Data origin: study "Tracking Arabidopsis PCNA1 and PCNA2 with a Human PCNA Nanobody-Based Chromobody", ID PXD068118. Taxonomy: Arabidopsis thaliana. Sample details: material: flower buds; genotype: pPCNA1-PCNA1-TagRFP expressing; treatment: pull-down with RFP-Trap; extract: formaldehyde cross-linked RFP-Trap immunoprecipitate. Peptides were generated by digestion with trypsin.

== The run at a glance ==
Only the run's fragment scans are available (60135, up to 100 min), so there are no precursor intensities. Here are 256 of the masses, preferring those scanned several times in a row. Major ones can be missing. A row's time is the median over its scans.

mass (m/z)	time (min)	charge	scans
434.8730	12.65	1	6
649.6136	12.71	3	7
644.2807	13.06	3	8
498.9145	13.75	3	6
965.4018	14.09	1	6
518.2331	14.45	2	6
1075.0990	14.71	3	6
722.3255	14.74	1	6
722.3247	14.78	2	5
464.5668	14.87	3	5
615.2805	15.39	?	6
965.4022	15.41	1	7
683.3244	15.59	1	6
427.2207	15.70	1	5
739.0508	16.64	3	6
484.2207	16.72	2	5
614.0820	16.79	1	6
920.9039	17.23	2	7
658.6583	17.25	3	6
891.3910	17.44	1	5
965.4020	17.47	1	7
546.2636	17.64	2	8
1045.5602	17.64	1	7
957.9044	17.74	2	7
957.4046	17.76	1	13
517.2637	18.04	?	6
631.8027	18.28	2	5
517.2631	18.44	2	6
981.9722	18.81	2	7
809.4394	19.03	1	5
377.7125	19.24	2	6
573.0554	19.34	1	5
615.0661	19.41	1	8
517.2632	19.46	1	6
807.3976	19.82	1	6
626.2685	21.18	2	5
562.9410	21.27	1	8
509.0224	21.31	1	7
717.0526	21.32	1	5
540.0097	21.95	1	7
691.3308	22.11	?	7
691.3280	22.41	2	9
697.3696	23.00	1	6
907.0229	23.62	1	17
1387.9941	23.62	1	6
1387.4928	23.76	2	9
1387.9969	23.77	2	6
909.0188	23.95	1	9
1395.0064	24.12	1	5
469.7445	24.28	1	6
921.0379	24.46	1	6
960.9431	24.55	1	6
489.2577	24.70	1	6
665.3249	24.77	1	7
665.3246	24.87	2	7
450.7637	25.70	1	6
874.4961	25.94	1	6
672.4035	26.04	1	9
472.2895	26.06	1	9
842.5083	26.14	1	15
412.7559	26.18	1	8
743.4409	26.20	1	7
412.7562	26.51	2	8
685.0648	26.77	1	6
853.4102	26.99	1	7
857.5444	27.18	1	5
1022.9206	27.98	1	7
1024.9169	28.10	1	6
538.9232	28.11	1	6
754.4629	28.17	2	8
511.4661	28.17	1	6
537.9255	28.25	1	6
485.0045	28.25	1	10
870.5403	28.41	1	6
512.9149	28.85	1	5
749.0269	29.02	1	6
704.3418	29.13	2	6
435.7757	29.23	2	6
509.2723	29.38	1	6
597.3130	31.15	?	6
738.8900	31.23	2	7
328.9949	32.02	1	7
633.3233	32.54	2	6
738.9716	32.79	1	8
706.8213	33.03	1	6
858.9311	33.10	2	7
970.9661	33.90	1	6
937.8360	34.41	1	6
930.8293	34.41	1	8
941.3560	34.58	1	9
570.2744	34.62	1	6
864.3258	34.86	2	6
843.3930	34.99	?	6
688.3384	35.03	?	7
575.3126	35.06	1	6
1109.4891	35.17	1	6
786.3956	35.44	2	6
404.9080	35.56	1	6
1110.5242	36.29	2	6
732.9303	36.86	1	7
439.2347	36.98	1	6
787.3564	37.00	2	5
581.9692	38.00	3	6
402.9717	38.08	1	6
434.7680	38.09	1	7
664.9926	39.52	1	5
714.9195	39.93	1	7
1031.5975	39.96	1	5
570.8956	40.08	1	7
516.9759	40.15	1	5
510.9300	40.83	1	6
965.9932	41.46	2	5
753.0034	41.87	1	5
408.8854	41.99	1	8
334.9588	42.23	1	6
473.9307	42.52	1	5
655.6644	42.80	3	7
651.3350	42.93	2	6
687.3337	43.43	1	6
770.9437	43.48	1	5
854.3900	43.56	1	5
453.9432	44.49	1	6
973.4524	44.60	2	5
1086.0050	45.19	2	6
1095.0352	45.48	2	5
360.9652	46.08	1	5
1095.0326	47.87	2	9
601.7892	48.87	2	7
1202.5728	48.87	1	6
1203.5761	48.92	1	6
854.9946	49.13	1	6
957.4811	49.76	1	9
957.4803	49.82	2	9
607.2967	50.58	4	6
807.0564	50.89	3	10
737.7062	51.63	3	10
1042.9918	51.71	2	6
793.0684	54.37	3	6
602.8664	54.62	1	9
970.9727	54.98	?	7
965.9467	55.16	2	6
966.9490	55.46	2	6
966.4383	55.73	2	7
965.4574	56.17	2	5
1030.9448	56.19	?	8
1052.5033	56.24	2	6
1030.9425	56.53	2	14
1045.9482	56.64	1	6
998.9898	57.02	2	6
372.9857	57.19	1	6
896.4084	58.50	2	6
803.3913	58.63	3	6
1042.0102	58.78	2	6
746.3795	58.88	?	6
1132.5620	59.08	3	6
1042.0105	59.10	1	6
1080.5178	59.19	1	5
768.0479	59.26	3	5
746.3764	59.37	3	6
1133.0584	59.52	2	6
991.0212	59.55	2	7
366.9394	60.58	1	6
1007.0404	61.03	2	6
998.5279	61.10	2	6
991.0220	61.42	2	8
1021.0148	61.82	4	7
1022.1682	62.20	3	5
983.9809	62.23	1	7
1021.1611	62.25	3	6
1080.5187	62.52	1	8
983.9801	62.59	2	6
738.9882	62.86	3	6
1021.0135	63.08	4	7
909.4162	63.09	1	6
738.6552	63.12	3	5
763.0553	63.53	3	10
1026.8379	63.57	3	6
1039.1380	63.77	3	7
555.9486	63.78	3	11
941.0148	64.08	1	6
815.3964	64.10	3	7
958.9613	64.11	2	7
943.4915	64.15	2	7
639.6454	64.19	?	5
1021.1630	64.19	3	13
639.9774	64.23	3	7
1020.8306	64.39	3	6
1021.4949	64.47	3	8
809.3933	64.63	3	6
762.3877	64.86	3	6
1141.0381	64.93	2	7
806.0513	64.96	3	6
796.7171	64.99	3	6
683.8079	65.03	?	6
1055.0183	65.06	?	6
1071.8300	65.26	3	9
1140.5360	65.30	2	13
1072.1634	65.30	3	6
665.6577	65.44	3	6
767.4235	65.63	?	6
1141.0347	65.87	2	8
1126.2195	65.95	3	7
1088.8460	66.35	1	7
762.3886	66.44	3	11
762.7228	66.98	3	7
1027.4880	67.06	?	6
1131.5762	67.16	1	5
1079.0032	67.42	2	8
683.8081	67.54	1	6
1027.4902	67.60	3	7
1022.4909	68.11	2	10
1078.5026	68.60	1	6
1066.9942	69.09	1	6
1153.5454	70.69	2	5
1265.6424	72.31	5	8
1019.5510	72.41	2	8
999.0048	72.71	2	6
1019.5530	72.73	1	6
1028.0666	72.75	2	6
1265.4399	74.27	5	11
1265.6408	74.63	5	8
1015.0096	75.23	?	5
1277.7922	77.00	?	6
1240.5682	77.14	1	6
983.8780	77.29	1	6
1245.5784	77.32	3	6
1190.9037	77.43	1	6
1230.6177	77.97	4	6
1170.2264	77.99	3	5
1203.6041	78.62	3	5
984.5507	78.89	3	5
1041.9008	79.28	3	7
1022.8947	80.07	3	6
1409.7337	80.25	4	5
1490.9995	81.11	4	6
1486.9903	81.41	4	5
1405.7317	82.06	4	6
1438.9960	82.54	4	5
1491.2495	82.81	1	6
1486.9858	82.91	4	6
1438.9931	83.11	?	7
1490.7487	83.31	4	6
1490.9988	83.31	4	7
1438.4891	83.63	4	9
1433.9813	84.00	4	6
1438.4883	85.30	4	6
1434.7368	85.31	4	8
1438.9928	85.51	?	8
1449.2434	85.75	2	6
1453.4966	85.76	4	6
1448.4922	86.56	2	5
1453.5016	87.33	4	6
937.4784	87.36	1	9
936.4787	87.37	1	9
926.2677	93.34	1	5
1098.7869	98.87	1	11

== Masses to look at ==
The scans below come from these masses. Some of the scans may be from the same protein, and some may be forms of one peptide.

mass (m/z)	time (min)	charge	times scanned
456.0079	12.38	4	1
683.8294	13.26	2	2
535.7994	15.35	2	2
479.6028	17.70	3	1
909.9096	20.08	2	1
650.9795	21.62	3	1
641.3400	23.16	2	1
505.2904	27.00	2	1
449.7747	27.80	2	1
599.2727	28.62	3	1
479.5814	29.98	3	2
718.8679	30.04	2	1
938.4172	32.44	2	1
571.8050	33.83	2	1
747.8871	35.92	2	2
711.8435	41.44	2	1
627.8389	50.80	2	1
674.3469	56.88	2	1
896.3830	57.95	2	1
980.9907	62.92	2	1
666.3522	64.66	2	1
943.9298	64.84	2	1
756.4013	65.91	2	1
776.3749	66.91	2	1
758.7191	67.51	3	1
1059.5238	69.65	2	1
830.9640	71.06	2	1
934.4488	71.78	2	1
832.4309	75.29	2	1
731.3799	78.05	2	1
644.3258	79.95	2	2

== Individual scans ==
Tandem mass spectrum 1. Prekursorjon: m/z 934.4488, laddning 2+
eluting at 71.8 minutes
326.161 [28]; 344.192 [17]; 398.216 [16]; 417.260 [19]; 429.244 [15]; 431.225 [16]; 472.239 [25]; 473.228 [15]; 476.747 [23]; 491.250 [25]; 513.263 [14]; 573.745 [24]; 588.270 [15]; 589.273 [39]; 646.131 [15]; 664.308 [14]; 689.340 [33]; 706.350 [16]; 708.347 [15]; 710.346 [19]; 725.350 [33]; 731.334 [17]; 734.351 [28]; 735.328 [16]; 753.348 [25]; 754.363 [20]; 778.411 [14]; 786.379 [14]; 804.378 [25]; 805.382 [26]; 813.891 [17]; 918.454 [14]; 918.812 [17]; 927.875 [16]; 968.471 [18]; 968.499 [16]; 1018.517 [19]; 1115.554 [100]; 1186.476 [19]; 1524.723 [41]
Putative peptide: EITFN[+0.9840]FPTIDKLDGQE, 85%
From: Ribulose bisphosphate carboxylase large chain (rbcL, O03042)
Peak annotations:
472.239,int. DKLD
491.250,b4
588.270,b5-H2O
689.340,y6
725.350,a6
735.328,b6-H2O
753.348,b6
754.363,y13-NH3^2
804.378,y7
1018.517,y9
1115.554,y10
1524.723,y13

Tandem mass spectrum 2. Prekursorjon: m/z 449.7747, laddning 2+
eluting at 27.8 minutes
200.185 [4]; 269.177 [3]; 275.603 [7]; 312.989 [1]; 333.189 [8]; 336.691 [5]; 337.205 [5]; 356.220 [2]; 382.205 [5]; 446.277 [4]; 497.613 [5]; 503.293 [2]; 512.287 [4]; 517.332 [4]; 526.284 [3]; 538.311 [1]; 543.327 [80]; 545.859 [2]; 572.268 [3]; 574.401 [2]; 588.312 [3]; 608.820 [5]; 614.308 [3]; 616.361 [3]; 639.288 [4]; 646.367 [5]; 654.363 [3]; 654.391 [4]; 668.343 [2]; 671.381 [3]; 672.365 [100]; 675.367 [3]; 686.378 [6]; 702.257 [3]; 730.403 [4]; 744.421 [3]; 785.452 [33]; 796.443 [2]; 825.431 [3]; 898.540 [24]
Putative peptide: IIEPLASR, 99%
From: Replication factor C subunit 4 (RFC4, Q93ZX1)
Peak annotations:
333.189,y3
336.691,y6^2
356.220,b3
446.277,y4
543.327,y5
654.363,y6-H2O
672.365,y6
785.452,y7
898.540,parent

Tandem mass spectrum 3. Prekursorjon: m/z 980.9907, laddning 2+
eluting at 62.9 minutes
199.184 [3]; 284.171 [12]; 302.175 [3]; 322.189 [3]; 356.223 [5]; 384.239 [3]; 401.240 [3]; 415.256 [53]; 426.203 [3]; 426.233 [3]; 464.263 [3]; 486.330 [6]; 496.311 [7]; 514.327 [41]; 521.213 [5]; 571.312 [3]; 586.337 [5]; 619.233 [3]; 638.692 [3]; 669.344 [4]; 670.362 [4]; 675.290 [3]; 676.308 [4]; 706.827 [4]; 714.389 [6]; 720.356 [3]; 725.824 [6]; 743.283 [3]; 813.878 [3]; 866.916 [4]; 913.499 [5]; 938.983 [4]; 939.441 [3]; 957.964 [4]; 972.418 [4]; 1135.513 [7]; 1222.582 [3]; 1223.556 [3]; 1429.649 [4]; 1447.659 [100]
Putative peptide: STIIVPAGSSPDEGWAAFR, 90%
From: Transcription factor Pur-alpha 1 (PURA1, Q9SKZ1)
Peak annotations:
302.175,b3
322.189,y2
415.256,b4
464.263,y4
486.330,a5
496.311,b5-H2O
514.327,b5
913.499,b10
1135.513,y10
1429.649,y14-H2O
1447.659,y14

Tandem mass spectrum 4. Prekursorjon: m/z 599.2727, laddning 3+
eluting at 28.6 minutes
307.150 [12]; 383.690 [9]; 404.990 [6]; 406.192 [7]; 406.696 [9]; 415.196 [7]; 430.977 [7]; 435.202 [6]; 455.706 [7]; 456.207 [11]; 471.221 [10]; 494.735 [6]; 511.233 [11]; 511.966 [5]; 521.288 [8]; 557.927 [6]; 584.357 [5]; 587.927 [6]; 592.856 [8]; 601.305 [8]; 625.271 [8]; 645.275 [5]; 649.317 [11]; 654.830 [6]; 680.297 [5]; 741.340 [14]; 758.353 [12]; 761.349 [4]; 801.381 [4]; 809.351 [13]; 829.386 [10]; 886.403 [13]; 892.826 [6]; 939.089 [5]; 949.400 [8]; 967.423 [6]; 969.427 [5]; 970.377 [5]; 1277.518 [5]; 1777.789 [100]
Putative peptide: GHYLN[+0.9840]ATAGTC[+57.0215]EEMIK, 40%; alternatively GHYLN[+0.9840]ATAGTC[+57.0215]EEMLK, 40%
The sequence fits with Ile and with Leu.
From: Ribulose bisphosphate carboxylase large chain (rbcL, O03042) (or a close relative)
Peak annotations for the leading candidate:
406.192,b8-H2O^2
415.196,b8^2
455.706,y7^2
649.317,y5
758.353,b7
809.351,y6
829.386,b8
886.403,b9
949.400,y8-H2O
967.423,y8
969.427,b10-H2O

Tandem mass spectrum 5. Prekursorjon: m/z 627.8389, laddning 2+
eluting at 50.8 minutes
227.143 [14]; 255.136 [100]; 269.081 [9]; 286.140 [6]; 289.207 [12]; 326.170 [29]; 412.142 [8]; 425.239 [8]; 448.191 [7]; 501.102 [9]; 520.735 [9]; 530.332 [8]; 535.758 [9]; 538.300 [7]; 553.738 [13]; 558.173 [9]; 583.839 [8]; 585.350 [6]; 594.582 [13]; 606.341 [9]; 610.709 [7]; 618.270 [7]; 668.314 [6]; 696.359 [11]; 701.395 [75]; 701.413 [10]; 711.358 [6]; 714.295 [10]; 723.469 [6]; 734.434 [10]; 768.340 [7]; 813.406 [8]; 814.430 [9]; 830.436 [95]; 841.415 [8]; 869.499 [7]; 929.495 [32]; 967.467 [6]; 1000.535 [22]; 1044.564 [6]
Putative peptide: [+26.0157]-DLAVEGNEIIR, 85%
From: Ribulose bisphosphate carboxylase large chain (rbcL, O03042)
Peak annotations:
227.143,a2
255.136,b2
286.140,int. VEG
326.170,b3
425.239,b4
530.332,y4
701.395,y6
813.406,y7-NH3
830.436,y7
929.495,y8
967.467,b9
1000.535,y9

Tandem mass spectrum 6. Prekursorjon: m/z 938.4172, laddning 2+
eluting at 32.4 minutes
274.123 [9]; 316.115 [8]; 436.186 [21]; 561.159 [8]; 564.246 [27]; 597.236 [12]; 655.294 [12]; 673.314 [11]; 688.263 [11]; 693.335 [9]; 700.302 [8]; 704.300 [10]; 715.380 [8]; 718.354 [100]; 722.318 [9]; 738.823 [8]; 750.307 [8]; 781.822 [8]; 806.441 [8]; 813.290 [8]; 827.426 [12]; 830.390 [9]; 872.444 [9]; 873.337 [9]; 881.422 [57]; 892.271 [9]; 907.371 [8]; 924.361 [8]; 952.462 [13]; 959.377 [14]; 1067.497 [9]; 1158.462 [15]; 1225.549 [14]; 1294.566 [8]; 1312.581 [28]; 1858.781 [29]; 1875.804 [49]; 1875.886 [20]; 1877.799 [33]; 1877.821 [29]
Putative peptide: SYNAQSASDAYPMDISR, 99%
From: GDSL esterase/lipase At1g29670 (At1g29670, Q9C7N4)
Peak annotations:
436.186,b4
564.246,b5
704.300,b7-H2O
718.354,y6
722.318,b7
881.422,y7
924.361,b9
952.462,y8
1067.497,y9
1158.462,b11
1225.549,y11
1294.566,y12-H2O
1312.581,y12

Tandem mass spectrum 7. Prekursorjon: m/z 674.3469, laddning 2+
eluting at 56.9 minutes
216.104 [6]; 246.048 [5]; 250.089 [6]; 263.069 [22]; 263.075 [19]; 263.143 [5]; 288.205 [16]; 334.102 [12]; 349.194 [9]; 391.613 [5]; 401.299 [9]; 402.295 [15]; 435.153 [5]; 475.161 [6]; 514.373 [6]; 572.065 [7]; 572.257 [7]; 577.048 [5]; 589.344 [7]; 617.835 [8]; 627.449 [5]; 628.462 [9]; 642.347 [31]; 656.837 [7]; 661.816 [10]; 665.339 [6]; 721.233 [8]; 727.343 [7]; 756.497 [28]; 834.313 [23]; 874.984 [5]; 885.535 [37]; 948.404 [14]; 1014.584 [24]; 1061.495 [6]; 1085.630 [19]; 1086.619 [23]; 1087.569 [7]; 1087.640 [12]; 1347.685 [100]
Putative peptide: DM[+15.9949]AEEELIILR, 99%
From: Small ribosomal subunit protein uS13c (RPS13, P42732)
Peak annotations:
263.069,b2
288.205,y2
334.102,b3
514.373,y4
627.449,y5
642.347,parent-CH4SO^2
665.339,parent-H2O^2
721.233,b6
756.497,y6
834.313,b7
885.535,y7
1014.584,y8
1085.630,y9
1347.685,parent

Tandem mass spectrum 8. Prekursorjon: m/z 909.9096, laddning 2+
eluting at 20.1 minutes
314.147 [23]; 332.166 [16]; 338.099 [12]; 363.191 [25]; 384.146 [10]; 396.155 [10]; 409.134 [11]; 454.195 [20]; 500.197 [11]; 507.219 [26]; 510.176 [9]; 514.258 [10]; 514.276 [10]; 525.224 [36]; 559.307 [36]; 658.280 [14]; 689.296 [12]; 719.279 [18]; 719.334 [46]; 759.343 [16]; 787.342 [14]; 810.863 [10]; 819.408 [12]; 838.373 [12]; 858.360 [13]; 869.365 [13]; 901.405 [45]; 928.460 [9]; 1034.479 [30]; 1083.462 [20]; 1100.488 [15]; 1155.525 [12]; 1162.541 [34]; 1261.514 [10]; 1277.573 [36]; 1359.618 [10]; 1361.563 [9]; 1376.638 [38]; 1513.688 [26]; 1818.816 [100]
Putative peptide: AQNEVDGATDVC[+57.0215]PVSEK, 99%
From: Eukaryotic translation initiation factor 4G (EIF4G, Q76E23)
Peak annotations:
314.147,b3
363.191,y3
525.224,b5-NH3
559.307,y5
719.334,y6
869.365,b9-NH3
901.405,parent-NH3^2
1034.479,y9
1083.462,b11-NH3
1100.488,b11
1162.541,y11
1277.573,y12
1359.618,y13-NH3
1376.638,y13
1818.816,parent

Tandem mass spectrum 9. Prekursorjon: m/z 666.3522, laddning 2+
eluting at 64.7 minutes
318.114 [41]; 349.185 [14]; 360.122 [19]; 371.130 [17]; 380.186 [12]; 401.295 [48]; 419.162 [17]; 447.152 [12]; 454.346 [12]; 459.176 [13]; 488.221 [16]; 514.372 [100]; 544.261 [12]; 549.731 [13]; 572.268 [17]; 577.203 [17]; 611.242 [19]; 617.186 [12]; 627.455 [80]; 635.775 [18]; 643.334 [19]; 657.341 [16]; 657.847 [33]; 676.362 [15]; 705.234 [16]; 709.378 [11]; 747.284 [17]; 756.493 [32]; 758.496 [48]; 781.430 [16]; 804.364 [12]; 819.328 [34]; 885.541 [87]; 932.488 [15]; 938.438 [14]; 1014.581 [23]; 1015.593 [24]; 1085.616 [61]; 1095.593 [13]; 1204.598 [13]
Compared with scan 7, this peptide measures about 15.99 Da lighter. The peaks in common include that scan's y4, y5, y6, y7, y8 and y9. Moved by the same mass: that scan's b3 to 318.114, b6 to 705.234.
Putative peptide: DMAEEELIILR, 99%
From: Small ribosomal subunit protein uS13c (RPS13, P42732)
Peak annotations:
318.114,b3
401.295,y3
419.162,a4
447.152,b4
514.372,y4
627.455,y5
657.341,parent-H2O^2
657.847,parent-NH3^2
705.234,b6
756.493,y6
885.541,y7
1014.581,y8
1015.593,y8 13C
1085.616,y9

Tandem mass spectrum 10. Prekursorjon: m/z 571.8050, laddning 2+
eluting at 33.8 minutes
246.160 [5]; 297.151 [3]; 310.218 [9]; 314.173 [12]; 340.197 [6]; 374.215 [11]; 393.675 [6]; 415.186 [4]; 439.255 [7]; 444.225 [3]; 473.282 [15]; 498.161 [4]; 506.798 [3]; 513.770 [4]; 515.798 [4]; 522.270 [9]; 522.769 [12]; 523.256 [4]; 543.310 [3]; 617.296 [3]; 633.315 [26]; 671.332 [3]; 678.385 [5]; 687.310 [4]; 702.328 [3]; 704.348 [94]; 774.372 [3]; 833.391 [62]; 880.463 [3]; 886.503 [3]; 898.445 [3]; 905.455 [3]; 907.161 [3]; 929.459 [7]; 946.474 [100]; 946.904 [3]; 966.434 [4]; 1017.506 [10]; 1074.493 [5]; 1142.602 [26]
Putative peptide: [+26.0157]-VALEAC[+57.0215]VQAR, 85%
From: Ribulose bisphosphate carboxylase large chain (rbcL, O03042)
Peak annotations:
246.160,y2
310.218,b3
314.173,int. ALE
374.215,y3
439.255,b4
473.282,y4
633.315,y5
704.348,y6
833.391,y7
929.459,y8-NH3
946.474,y8
1017.506,y9
1142.602,parent

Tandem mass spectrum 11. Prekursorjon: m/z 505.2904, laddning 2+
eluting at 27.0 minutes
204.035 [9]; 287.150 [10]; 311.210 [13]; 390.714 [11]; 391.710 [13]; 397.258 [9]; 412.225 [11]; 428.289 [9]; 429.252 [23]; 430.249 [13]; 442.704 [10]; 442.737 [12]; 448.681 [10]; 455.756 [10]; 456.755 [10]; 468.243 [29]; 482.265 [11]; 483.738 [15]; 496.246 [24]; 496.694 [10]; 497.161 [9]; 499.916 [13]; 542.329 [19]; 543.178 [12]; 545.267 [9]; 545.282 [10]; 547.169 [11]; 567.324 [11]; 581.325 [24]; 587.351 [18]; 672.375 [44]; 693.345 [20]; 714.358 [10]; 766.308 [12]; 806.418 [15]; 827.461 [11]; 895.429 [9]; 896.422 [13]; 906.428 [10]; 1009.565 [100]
Putative peptide: [+26.0157]-VGGVEIPANK, 40%
From: Small ribosomal subunit protein uS13c (RPS13, P42732), if the peptide is right
Peak annotations:
412.225,y4-NH3
429.252,y4
442.737,y9^2
468.243,b5
542.329,y5
581.325,b6
827.461,y8
1009.565,parent

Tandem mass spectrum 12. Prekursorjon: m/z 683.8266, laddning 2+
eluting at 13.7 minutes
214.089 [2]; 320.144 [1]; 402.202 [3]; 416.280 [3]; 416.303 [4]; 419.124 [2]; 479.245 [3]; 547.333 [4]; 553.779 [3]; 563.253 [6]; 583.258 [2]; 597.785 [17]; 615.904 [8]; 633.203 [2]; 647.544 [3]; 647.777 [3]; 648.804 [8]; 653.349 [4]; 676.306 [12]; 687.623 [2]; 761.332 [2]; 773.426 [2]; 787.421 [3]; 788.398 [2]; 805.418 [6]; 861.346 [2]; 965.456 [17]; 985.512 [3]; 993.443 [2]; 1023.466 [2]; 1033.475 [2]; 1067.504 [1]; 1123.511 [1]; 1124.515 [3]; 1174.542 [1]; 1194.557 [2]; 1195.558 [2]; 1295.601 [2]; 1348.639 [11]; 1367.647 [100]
Putative peptide: ATAGTC[+57.0215]EEMIKR, 50%; alternatively ATAGTC[+57.0215]EEMLKR, 50%
The sequence fits with Ile and with Leu.
From: Ribulose bisphosphate carboxylase large chain (rbcL, O03042) (or a close relative)
Peak annotations for the leading candidate:
402.202,b5
416.303,y3
419.124,int. C[+57.0215]EE
547.333,y4
597.785,y10^2
787.421,y6-H2O
788.398,y6-NH3
805.418,y6
965.456,y7
1123.511,y9
1174.542,b11-H2O
1194.557,y10
1195.558,y10 13C
1295.601,y11

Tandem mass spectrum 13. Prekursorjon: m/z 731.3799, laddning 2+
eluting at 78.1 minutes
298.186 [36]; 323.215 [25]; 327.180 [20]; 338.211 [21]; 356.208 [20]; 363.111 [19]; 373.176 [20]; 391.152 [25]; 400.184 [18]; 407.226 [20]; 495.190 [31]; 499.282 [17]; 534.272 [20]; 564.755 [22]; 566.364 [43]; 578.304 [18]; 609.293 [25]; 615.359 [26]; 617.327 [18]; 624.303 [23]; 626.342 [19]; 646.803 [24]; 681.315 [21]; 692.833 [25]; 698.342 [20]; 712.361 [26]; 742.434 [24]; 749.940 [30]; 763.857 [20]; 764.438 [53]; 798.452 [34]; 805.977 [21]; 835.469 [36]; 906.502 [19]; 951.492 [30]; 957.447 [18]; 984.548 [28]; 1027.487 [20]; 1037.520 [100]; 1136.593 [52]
Putative peptide: none found

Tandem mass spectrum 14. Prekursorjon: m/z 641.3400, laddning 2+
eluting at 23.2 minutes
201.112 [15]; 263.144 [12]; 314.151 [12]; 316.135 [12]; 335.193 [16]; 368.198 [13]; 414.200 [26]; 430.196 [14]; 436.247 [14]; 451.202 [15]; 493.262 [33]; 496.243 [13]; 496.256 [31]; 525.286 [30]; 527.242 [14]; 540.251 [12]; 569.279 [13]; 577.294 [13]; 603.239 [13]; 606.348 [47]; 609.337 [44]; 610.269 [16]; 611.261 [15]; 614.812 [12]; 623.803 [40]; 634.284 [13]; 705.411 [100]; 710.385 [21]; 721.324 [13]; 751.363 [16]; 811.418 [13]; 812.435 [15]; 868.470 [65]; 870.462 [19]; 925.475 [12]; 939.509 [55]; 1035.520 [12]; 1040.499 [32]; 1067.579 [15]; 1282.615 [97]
Putative peptide: VN[+0.9840]QAYVIGTSTK, 95%
From: Large ribosomal subunit protein eL6y (RPL6B, Q9C9C6) (or a close relative)
Peak annotations:
335.193,y3
414.200,b4
436.247,y4
493.262,y5
525.286,y10-H2O^2
606.348,y6
705.411,y7
868.470,y8
939.509,y9
1067.579,y10

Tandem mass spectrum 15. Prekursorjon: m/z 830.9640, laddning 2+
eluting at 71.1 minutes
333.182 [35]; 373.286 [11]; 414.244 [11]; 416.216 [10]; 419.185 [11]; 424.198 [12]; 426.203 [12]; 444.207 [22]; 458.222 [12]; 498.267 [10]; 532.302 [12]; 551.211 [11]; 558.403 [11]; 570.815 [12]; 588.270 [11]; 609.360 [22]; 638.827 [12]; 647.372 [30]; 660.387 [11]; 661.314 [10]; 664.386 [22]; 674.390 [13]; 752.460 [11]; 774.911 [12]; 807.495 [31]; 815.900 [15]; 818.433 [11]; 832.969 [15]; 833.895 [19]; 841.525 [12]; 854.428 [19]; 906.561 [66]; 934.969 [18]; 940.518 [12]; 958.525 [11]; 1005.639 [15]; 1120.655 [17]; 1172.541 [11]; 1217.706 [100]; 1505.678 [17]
Putative peptide: SDIQPDVVSYALLIK, 90%
From: Pentatricopeptide repeat-containing protein At3g59040 (At3g59040, Q9LYT2)
Peak annotations:
373.286,y3
416.216,a4
426.203,b4-H2O
444.207,b4
609.360,y11^2
661.314,int. PDVVSY
664.386,y12-H2O^2
807.495,y7
854.428,b8
906.561,y8
1005.639,y9
1120.655,y10
1217.706,y11

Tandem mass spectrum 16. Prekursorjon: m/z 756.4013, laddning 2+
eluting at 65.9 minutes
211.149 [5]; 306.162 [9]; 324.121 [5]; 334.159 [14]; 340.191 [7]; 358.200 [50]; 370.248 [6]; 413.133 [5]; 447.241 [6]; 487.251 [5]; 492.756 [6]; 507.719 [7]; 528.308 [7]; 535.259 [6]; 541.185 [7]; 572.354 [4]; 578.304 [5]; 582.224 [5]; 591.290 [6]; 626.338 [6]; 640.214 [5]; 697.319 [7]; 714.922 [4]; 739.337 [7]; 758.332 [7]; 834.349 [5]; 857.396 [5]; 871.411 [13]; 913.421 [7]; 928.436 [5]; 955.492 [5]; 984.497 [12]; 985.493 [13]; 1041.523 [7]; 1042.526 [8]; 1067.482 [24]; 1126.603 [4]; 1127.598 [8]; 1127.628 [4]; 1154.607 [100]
Putative peptide: KAEAGGDELLGLPLE, 90%
From: Small ribosomal subunit protein uS17c (RPS17, P16180)
Peak annotations:
340.191,y3-H2O
358.200,y3
492.756,b10^2
528.308,y5
626.338,b13^2
758.332,b8
871.411,b9
984.497,b10
985.493,b10 13C
1041.523,b11
1042.526,b11 13C
1154.607,b12

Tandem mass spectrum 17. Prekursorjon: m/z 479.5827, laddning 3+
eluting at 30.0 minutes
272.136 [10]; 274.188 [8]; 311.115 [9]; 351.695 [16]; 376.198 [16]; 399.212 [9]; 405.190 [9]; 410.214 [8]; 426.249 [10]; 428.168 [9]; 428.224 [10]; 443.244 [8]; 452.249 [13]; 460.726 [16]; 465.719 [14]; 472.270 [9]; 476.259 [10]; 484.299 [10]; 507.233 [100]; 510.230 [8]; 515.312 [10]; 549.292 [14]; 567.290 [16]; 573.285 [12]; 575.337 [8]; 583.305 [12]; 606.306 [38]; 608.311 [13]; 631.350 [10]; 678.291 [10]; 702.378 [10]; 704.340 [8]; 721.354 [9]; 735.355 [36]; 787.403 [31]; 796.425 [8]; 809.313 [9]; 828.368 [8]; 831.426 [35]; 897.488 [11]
Putative peptide: FKPLSEEVMSNR, 90%
From: Replication factor C subunit 4 (RFC4, Q93ZX1)
Peak annotations:
272.136,y2-NH3
351.695,b6^2
376.198,y3
507.233,y4
606.306,y5
702.378,b6
735.355,y6
831.426,b7

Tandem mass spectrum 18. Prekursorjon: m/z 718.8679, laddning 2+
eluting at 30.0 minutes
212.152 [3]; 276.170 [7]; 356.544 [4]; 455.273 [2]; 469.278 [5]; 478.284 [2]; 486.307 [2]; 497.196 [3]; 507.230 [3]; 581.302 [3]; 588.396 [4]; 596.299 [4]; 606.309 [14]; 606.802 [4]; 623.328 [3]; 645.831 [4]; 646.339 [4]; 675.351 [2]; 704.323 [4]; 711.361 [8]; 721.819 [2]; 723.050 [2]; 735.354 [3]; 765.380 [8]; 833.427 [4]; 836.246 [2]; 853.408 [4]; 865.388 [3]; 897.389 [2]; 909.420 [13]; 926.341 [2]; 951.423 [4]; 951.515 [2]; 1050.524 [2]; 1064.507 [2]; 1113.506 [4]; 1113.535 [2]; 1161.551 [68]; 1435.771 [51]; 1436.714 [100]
The same neutral mass as scan 17, at another charge and at about the same time. Recurring here: scan 17's y4, y5 and y6.
Putative peptide: FKPLSEEVMSNR, 99%
From: Replication factor C subunit 4 (RFC4, Q93ZX1)
Peak annotations:
276.170,b2
469.278,b4-NH3
486.307,b4
507.230,y4
606.309,y5
735.354,y6
951.423,y8
1064.507,y9
1161.551,y10
1436.714,parent

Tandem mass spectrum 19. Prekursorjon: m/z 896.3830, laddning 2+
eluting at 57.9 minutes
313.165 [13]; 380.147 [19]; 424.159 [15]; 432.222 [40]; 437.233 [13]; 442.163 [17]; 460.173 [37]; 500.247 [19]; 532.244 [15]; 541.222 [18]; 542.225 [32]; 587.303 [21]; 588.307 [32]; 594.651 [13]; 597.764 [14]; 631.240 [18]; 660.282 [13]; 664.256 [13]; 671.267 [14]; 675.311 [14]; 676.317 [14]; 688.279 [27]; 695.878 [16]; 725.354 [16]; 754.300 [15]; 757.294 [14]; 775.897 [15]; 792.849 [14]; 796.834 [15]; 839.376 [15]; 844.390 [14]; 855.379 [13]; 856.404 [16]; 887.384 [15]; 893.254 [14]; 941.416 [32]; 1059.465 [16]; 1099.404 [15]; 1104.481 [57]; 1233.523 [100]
Putative peptide: N[+0.9840]GDATVEYSC[+57.0215]YVLHY, 85%
From: Dirigent protein 20 (DIR20, Q9C891)
Peak annotations:
380.147,int. EYS
432.222,y3
460.173,b5
541.222,b6-H2O
660.282,a7
688.279,b7
796.834,b14-H2O^2
887.384,parent-H2O^2
941.416,y7
1104.481,y8
1233.523,y9

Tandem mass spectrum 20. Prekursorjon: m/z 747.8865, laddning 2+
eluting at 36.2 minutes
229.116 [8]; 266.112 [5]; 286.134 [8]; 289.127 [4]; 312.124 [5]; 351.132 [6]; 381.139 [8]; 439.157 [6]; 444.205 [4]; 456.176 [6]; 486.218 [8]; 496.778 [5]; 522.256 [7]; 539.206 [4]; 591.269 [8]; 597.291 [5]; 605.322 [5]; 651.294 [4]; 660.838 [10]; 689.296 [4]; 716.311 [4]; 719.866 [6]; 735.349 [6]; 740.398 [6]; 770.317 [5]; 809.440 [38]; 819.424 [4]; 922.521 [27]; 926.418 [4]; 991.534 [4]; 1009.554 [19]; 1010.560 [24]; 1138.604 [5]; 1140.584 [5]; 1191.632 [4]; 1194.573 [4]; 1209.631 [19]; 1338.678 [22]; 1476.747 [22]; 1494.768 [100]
Putative peptide: GVEAESIEELYKK, 99%
From: Large ribosomal subunit protein uL18z (RPL5A, Q8LBI1)
Peak annotations:
486.218,b5
605.322,y10^2
660.838,y11-H2O^2
809.440,y6
922.521,y7
926.418,b9-H2O
991.534,y8-H2O
1009.554,y8
1010.560,y8 13C
1138.604,y9
1191.632,y10-H2O
1209.631,y10
1338.678,y11
1494.768,parent

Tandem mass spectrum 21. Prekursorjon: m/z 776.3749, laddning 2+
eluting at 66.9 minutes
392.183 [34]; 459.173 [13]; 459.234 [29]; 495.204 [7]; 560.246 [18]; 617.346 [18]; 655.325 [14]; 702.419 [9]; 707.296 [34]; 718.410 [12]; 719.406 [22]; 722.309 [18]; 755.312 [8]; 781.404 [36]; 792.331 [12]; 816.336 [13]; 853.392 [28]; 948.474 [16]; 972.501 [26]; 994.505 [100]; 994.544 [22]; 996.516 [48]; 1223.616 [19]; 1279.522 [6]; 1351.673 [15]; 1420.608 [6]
Putative peptide: EAEEVFETLLDEK, 90%
From: Pentatricopeptide repeat-containing protein At3g59040 (At3g59040, Q9LYT2)
Peak annotations:
459.173,b4
617.346,y5
718.410,y6
816.336,b7-H2O
994.505,y8
1351.673,y11

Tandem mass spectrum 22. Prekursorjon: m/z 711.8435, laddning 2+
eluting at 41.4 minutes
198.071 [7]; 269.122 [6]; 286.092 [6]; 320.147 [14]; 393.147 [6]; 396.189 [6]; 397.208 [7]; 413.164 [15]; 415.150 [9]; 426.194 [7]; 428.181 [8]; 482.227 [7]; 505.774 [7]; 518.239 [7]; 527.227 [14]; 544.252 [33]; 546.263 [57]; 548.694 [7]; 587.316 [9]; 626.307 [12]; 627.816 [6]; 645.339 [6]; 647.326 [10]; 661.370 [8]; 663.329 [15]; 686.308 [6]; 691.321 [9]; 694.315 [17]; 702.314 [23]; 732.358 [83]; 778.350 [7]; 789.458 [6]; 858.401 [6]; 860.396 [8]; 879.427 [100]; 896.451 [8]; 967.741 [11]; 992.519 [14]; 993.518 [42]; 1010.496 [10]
Putative peptide: GNMQLFSVDQQR, 99%
From: Clathrin heavy chain 1 (CHC1, Q0WNJ6) (or a close relative)
Peak annotations:
413.164,b4-H2O
527.227,b5-NH3
544.252,b5
546.263,y4
626.307,y10^2
663.329,a6
691.321,b6
732.358,y6
778.350,b7
860.396,b8-NH3
879.427,y7
992.519,y8

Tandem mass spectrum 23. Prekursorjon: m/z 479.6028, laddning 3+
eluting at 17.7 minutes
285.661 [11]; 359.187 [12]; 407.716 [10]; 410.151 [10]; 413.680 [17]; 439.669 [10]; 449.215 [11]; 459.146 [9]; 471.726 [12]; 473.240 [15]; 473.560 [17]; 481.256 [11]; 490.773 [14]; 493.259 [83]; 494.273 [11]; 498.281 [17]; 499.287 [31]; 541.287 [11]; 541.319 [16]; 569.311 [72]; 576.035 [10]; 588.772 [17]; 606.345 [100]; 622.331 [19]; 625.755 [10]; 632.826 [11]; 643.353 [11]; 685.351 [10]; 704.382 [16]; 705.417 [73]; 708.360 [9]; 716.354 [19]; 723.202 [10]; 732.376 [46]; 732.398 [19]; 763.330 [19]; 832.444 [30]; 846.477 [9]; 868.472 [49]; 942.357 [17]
Against scan 14, this peptide measures about 155.12 Da heavier. Shared peaks include scan 14's y5, y6, y7 and y8. Moved by the same mass: that scan's b4 to 569.311 (b5 here).
Putative peptide: RVNQAYVIGTSTK, 90%
From: Large ribosomal subunit protein eL6y (RPL6B, Q9C9C6) (or a close relative)
Peak annotations:
407.716,b7-NH3^2
481.256,b4-NH3
493.259,y5
498.281,b4
541.319,a5
569.311,b5
606.345,y6
704.382,a6
705.417,y7
732.376,b6
868.472,y8

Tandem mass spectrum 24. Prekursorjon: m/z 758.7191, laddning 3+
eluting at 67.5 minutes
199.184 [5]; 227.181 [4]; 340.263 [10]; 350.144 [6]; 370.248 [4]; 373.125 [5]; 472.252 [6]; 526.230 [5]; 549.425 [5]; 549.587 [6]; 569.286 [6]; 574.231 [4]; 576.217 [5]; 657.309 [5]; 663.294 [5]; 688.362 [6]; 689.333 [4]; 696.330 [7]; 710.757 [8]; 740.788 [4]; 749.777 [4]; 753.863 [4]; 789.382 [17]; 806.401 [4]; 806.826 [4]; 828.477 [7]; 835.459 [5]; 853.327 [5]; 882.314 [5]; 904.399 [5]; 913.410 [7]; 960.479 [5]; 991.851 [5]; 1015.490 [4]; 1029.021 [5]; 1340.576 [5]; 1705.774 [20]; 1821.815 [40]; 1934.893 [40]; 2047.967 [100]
Putative peptide: IIILDEADSMTEDAQNALRR, 90%
From: Replication factor C subunit 4 (RFC4, Q93ZX1)
Peak annotations:
199.184,a2
340.263,b3
472.252,y8^2
696.330,y12^2
753.863,y13^2
789.382,y14^2
828.477,y7
1015.490,y18-H2O^2
1821.815,y16
1934.893,y17
2047.967,y18

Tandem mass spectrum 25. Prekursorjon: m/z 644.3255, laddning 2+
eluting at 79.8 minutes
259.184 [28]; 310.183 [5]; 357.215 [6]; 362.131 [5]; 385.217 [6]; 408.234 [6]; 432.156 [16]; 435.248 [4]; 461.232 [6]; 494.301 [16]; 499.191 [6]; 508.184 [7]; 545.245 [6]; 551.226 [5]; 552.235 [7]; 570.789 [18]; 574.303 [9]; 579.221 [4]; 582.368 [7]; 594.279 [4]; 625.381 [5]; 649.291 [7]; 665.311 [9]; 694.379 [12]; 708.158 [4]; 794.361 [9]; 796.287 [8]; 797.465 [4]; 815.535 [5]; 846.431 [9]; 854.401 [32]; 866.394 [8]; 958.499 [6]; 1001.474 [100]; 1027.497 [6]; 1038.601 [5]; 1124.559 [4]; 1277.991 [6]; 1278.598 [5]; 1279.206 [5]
Putative peptide: [+26.0157]-FLFC[+57.0215]AEAIYK, 85%
From: Ribulose bisphosphate carboxylase large chain (rbcL, O03042)
Peak annotations:
259.184,a2
432.156,int. C[+57.0215]AEA
494.301,y4
508.184,int. FC[+57.0215]AE
594.279,b4
665.311,b5
694.379,y6
794.361,b6
854.401,y7
1001.474,y8

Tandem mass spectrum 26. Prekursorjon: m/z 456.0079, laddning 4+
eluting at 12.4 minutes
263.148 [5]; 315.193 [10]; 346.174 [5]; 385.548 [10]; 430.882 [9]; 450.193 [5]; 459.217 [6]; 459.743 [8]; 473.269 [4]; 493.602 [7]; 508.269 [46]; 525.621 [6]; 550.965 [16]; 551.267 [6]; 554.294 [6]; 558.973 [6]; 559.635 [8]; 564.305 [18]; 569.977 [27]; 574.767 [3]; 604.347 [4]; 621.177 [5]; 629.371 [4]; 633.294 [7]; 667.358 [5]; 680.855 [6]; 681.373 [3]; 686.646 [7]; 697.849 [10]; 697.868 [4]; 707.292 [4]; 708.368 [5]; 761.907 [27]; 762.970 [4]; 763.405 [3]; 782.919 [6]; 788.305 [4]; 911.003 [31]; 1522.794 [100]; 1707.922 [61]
Putative peptide: IGKPDRPLEGERPAGTK, 80%
From: LIM domain-containing protein WLIM1 (WLIM1, Q94JX5), if the peptide is right
Peak annotations:
315.193,y6^2
385.548,y11^3
473.269,y5
508.269,y14^3
550.965,y15^3
558.973,b16^3
569.977,y16^3
629.371,y6
708.368,int. PDRPLE
761.907,y14^2
911.003,parent^2
1522.794,y14
1707.922,y16

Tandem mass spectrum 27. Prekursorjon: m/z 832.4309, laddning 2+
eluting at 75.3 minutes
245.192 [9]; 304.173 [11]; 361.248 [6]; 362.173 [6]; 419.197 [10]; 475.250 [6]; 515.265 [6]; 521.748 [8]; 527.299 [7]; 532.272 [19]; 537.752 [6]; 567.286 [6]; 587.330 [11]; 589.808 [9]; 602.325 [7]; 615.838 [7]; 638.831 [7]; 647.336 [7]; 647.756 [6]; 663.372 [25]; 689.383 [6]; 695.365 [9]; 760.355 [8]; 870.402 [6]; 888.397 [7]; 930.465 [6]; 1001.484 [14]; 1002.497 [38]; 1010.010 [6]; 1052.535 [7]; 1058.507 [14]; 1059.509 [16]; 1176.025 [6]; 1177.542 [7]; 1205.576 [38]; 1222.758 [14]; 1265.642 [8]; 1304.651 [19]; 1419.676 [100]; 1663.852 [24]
Putative peptide: LEGDRESTLGFVDLL, 90%
From: Ribulose bisphosphate carboxylase large chain (rbcL, O03042)
Peak annotations:
362.173,int. FVD
475.250,int. FVDL
663.372,y6
870.402,b8-H2O
888.397,b8
1001.484,b9
1058.507,b10
1059.509,b10 13C
1205.576,b11
1304.651,b12
1419.676,b13
1663.852,parent

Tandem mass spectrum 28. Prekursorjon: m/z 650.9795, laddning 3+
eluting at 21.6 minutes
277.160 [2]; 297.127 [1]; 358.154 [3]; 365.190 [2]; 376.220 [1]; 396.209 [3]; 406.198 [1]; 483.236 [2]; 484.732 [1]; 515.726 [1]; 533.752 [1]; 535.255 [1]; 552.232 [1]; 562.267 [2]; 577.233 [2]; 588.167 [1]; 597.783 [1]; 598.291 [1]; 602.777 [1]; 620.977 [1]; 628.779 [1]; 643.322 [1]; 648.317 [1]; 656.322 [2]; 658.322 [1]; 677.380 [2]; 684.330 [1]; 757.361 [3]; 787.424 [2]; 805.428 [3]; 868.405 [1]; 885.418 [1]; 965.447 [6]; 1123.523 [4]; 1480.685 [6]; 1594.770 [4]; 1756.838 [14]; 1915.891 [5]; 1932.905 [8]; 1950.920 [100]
Putative peptide: GHYLNATAGTC[+57.0215]EEMIKR, 65%; alternatively GHYLNATAGTC[+57.0215]EEMLKR, 35%
The sequence fits with Ile and with Leu.
From: Ribulose bisphosphate carboxylase large chain (rbcL, O03042) (or a close relative)
Peak annotations for the leading candidate:
358.154,b3
406.198,b8-NH3^2
483.236,y7^2
484.732,b10-H2O^2
533.752,y8^2
562.267,y9^2
597.783,y10^2
648.317,y11^2
656.322,b6
757.361,b7
787.424,y6-H2O
805.428,y6
868.405,b9-NH3
885.418,b9
965.447,y7
1123.523,y9
1480.685,y13
1756.838,y15
1950.920,parent

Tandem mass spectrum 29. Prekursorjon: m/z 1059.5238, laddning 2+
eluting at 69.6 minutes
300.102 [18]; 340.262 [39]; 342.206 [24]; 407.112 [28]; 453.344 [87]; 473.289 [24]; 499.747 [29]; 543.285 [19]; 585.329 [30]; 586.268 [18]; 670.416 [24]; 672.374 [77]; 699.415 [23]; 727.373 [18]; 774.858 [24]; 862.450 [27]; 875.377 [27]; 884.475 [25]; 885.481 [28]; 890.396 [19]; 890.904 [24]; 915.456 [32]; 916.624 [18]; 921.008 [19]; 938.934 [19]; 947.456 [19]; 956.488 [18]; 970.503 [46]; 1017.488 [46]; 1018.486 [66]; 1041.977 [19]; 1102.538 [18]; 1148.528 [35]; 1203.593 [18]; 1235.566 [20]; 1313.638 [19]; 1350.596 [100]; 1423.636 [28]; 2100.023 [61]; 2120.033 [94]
Putative peptide: IIILDEADSMTEDAQNALR, 90%
From: Replication factor C subunit 4 (RFC4, Q93ZX1)
Peak annotations:
340.262,b3
453.344,b4
473.289,y4
672.374,y6
970.503,b9
1017.488,y9
1148.528,y10
1235.566,y11
1313.638,b12-H2O
1350.596,y12

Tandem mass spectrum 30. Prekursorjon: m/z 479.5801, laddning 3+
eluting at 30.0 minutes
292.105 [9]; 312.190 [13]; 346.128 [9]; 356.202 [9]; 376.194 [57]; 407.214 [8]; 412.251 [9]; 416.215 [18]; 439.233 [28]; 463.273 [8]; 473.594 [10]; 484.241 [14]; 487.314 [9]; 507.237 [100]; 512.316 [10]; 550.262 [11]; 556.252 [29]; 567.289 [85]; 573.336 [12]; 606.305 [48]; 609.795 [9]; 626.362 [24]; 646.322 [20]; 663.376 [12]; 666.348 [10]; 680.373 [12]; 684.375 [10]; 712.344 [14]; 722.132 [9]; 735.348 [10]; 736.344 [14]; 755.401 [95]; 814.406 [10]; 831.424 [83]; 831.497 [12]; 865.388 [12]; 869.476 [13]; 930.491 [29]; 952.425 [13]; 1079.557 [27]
The same neutral mass as scan 18, at another charge and at about the same time. Recurring here: that scan's y4, y5 and y6.
Putative peptide: FKPLSEEVMSNR, 90%
From: Replication factor C subunit 4 (RFC4, Q93ZX1)
Peak annotations:
356.202,b3-NH3
376.194,y3
407.214,b7-H2O^2
416.215,b7^2
507.237,y4
573.336,b5
606.305,y5
684.375,b6-H2O
735.348,y6
814.406,b7-NH3
831.424,b7
930.491,b8

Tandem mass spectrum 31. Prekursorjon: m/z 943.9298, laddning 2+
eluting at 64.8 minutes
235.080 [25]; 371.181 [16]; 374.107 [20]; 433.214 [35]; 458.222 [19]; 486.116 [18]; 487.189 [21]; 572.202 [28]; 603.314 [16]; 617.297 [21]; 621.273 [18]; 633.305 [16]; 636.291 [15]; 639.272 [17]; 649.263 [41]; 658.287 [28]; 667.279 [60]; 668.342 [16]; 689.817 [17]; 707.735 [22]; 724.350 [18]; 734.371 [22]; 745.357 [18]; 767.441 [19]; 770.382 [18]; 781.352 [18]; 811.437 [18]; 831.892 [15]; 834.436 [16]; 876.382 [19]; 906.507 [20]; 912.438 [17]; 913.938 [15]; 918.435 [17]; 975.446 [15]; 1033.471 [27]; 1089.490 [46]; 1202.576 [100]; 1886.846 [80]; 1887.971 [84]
Putative peptide: SM[+15.9949]SYSIIGGEMLEYYK, 90%
From: MLP-like protein 423 (MLP423, Q93VR4)
Peak annotations:
572.202,b5
667.279,b6-H2O
734.371,b7-CH4SO
975.446,y7
1089.490,y9
1202.576,y10
1886.846,parent

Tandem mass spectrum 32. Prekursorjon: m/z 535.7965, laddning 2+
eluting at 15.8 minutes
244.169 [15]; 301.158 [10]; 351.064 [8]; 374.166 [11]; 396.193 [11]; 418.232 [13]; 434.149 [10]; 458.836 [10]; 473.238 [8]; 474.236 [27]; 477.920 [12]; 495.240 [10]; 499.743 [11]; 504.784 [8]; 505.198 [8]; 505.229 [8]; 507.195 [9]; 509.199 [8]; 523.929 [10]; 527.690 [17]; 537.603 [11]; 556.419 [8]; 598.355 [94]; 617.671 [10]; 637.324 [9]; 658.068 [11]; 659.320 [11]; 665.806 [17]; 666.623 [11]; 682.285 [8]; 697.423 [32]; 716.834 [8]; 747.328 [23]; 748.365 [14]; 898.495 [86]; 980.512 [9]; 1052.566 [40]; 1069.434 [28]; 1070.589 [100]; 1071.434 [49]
Putative peptide: TASNVPASVPK, 90%
From: Eukaryotic translation initiation factor 4G (EIF4G, Q76E23)
Peak annotations:
244.169,y2
374.166,b4
473.238,b5
598.355,y6
697.423,y7
898.495,y9
1070.589,parent

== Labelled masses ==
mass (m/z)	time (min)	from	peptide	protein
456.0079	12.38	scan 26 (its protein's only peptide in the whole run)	IGKPDRPLEGERPAGTK (uncertain)	WLIM1, if the peptide is right (rests on one peptide)
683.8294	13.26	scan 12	ATAGTC[+57.0215]EEMIKR (I or L uncertain)	rbcL (or a close relative)
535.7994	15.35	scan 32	TASNVPASVPK	EIF4G
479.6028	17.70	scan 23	RVNQAYVIGTSTK	RPL6B (or a close relative)
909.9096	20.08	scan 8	AQNEVDGATDVC[+57.0215]PVSEK	EIF4G
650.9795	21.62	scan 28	GHYLNATAGTC[+57.0215]EEMIKR (I or L uncertain)	rbcL (or a close relative)
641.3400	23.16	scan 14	VN[+0.9840]QAYVIGTSTK	RPL6B (or a close relative)
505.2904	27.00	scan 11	[+26.0157]-VGGVEIPANK (only a guess)	RPS13, if the peptide is right
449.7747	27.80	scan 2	IIEPLASR	RFC4
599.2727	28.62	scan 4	GHYLN[+0.9840]ATAGTC[+57.0215]EEMIK (I or L uncertain)	rbcL (or a close relative)
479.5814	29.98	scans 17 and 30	FKPLSEEVMSNR	RFC4
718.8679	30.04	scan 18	FKPLSEEVMSNR	RFC4
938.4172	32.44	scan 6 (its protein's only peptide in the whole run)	SYNAQSASDAYPMDISR	At1g29670 (rests on one peptide)
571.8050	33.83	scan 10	[+26.0157]-VALEAC[+57.0215]VQAR	rbcL
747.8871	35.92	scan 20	GVEAESIEELYKK	RPL5A
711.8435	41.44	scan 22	GNMQLFSVDQQR	CHC1 (or a close relative)
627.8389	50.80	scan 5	[+26.0157]-DLAVEGNEIIR	rbcL
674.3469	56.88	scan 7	DM[+15.9949]AEEELIILR	RPS13
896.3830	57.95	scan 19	N[+0.9840]GDATVEYSC[+57.0215]YVLHY	DIR20
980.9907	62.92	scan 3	STIIVPAGSSPDEGWAAFR	PURA1
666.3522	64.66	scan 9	DMAEEELIILR	RPS13
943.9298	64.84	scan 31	SM[+15.9949]SYSIIGGEMLEYYK	MLP423
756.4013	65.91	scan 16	KAEAGGDELLGLPLE	RPS17
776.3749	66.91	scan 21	EAEEVFETLLDEK	At3g59040
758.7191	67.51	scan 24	IIILDEADSMTEDAQNALRR	RFC4
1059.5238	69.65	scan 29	IIILDEADSMTEDAQNALR	RFC4
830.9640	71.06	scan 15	SDIQPDVVSYALLIK	At3g59040
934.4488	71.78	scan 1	EITFN[+0.9840]FPTIDKLDGQE	rbcL
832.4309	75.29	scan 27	LEGDRESTLGFVDLL	rbcL
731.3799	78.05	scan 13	unassigned	-
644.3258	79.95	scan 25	[+26.0157]-FLFC[+57.0215]AEAIYK	rbcL

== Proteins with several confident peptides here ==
- Scans 1, 4, 5, 10, 12, 25, 27 and 28: 8 peptides of Ribulose bisphosphate carboxylase large chain (rbcL, O03042). These scans cover residues 218-227, 237-253, 335-349, 422-431, 436-446 and 464-479 of its 479 residues. 3 of the peptides could also come from a close relative.
- Scans 2, 17, 18, 24, 29 and 30: 4 peptides of Replication factor C subunit 4 (RFC4, Q93ZX1). These scans cover residues 118-137, 158-165 and 171-182 of its 339 residues.
- Scans 8 and 32: 2 peptides of Eukaryotic translation initiation factor 4G (EIF4G, Q76E23). These scans cover residues 200-210 and 750-766 of its 1727 residues.
- Scans 14 and 23: 2 peptides of Large ribosomal subunit protein eL6y (RPL6B, Q9C9C6). These scans cover residues 133-145 of its 233 residues. Each could also come from a close relative.
- Scans 15 and 21: 2 peptides of Pentatricopeptide repeat-containing protein At3g59040 (At3g59040, Q9LYT2). These scans cover residues 227-239 and 308-322 of its 583 residues.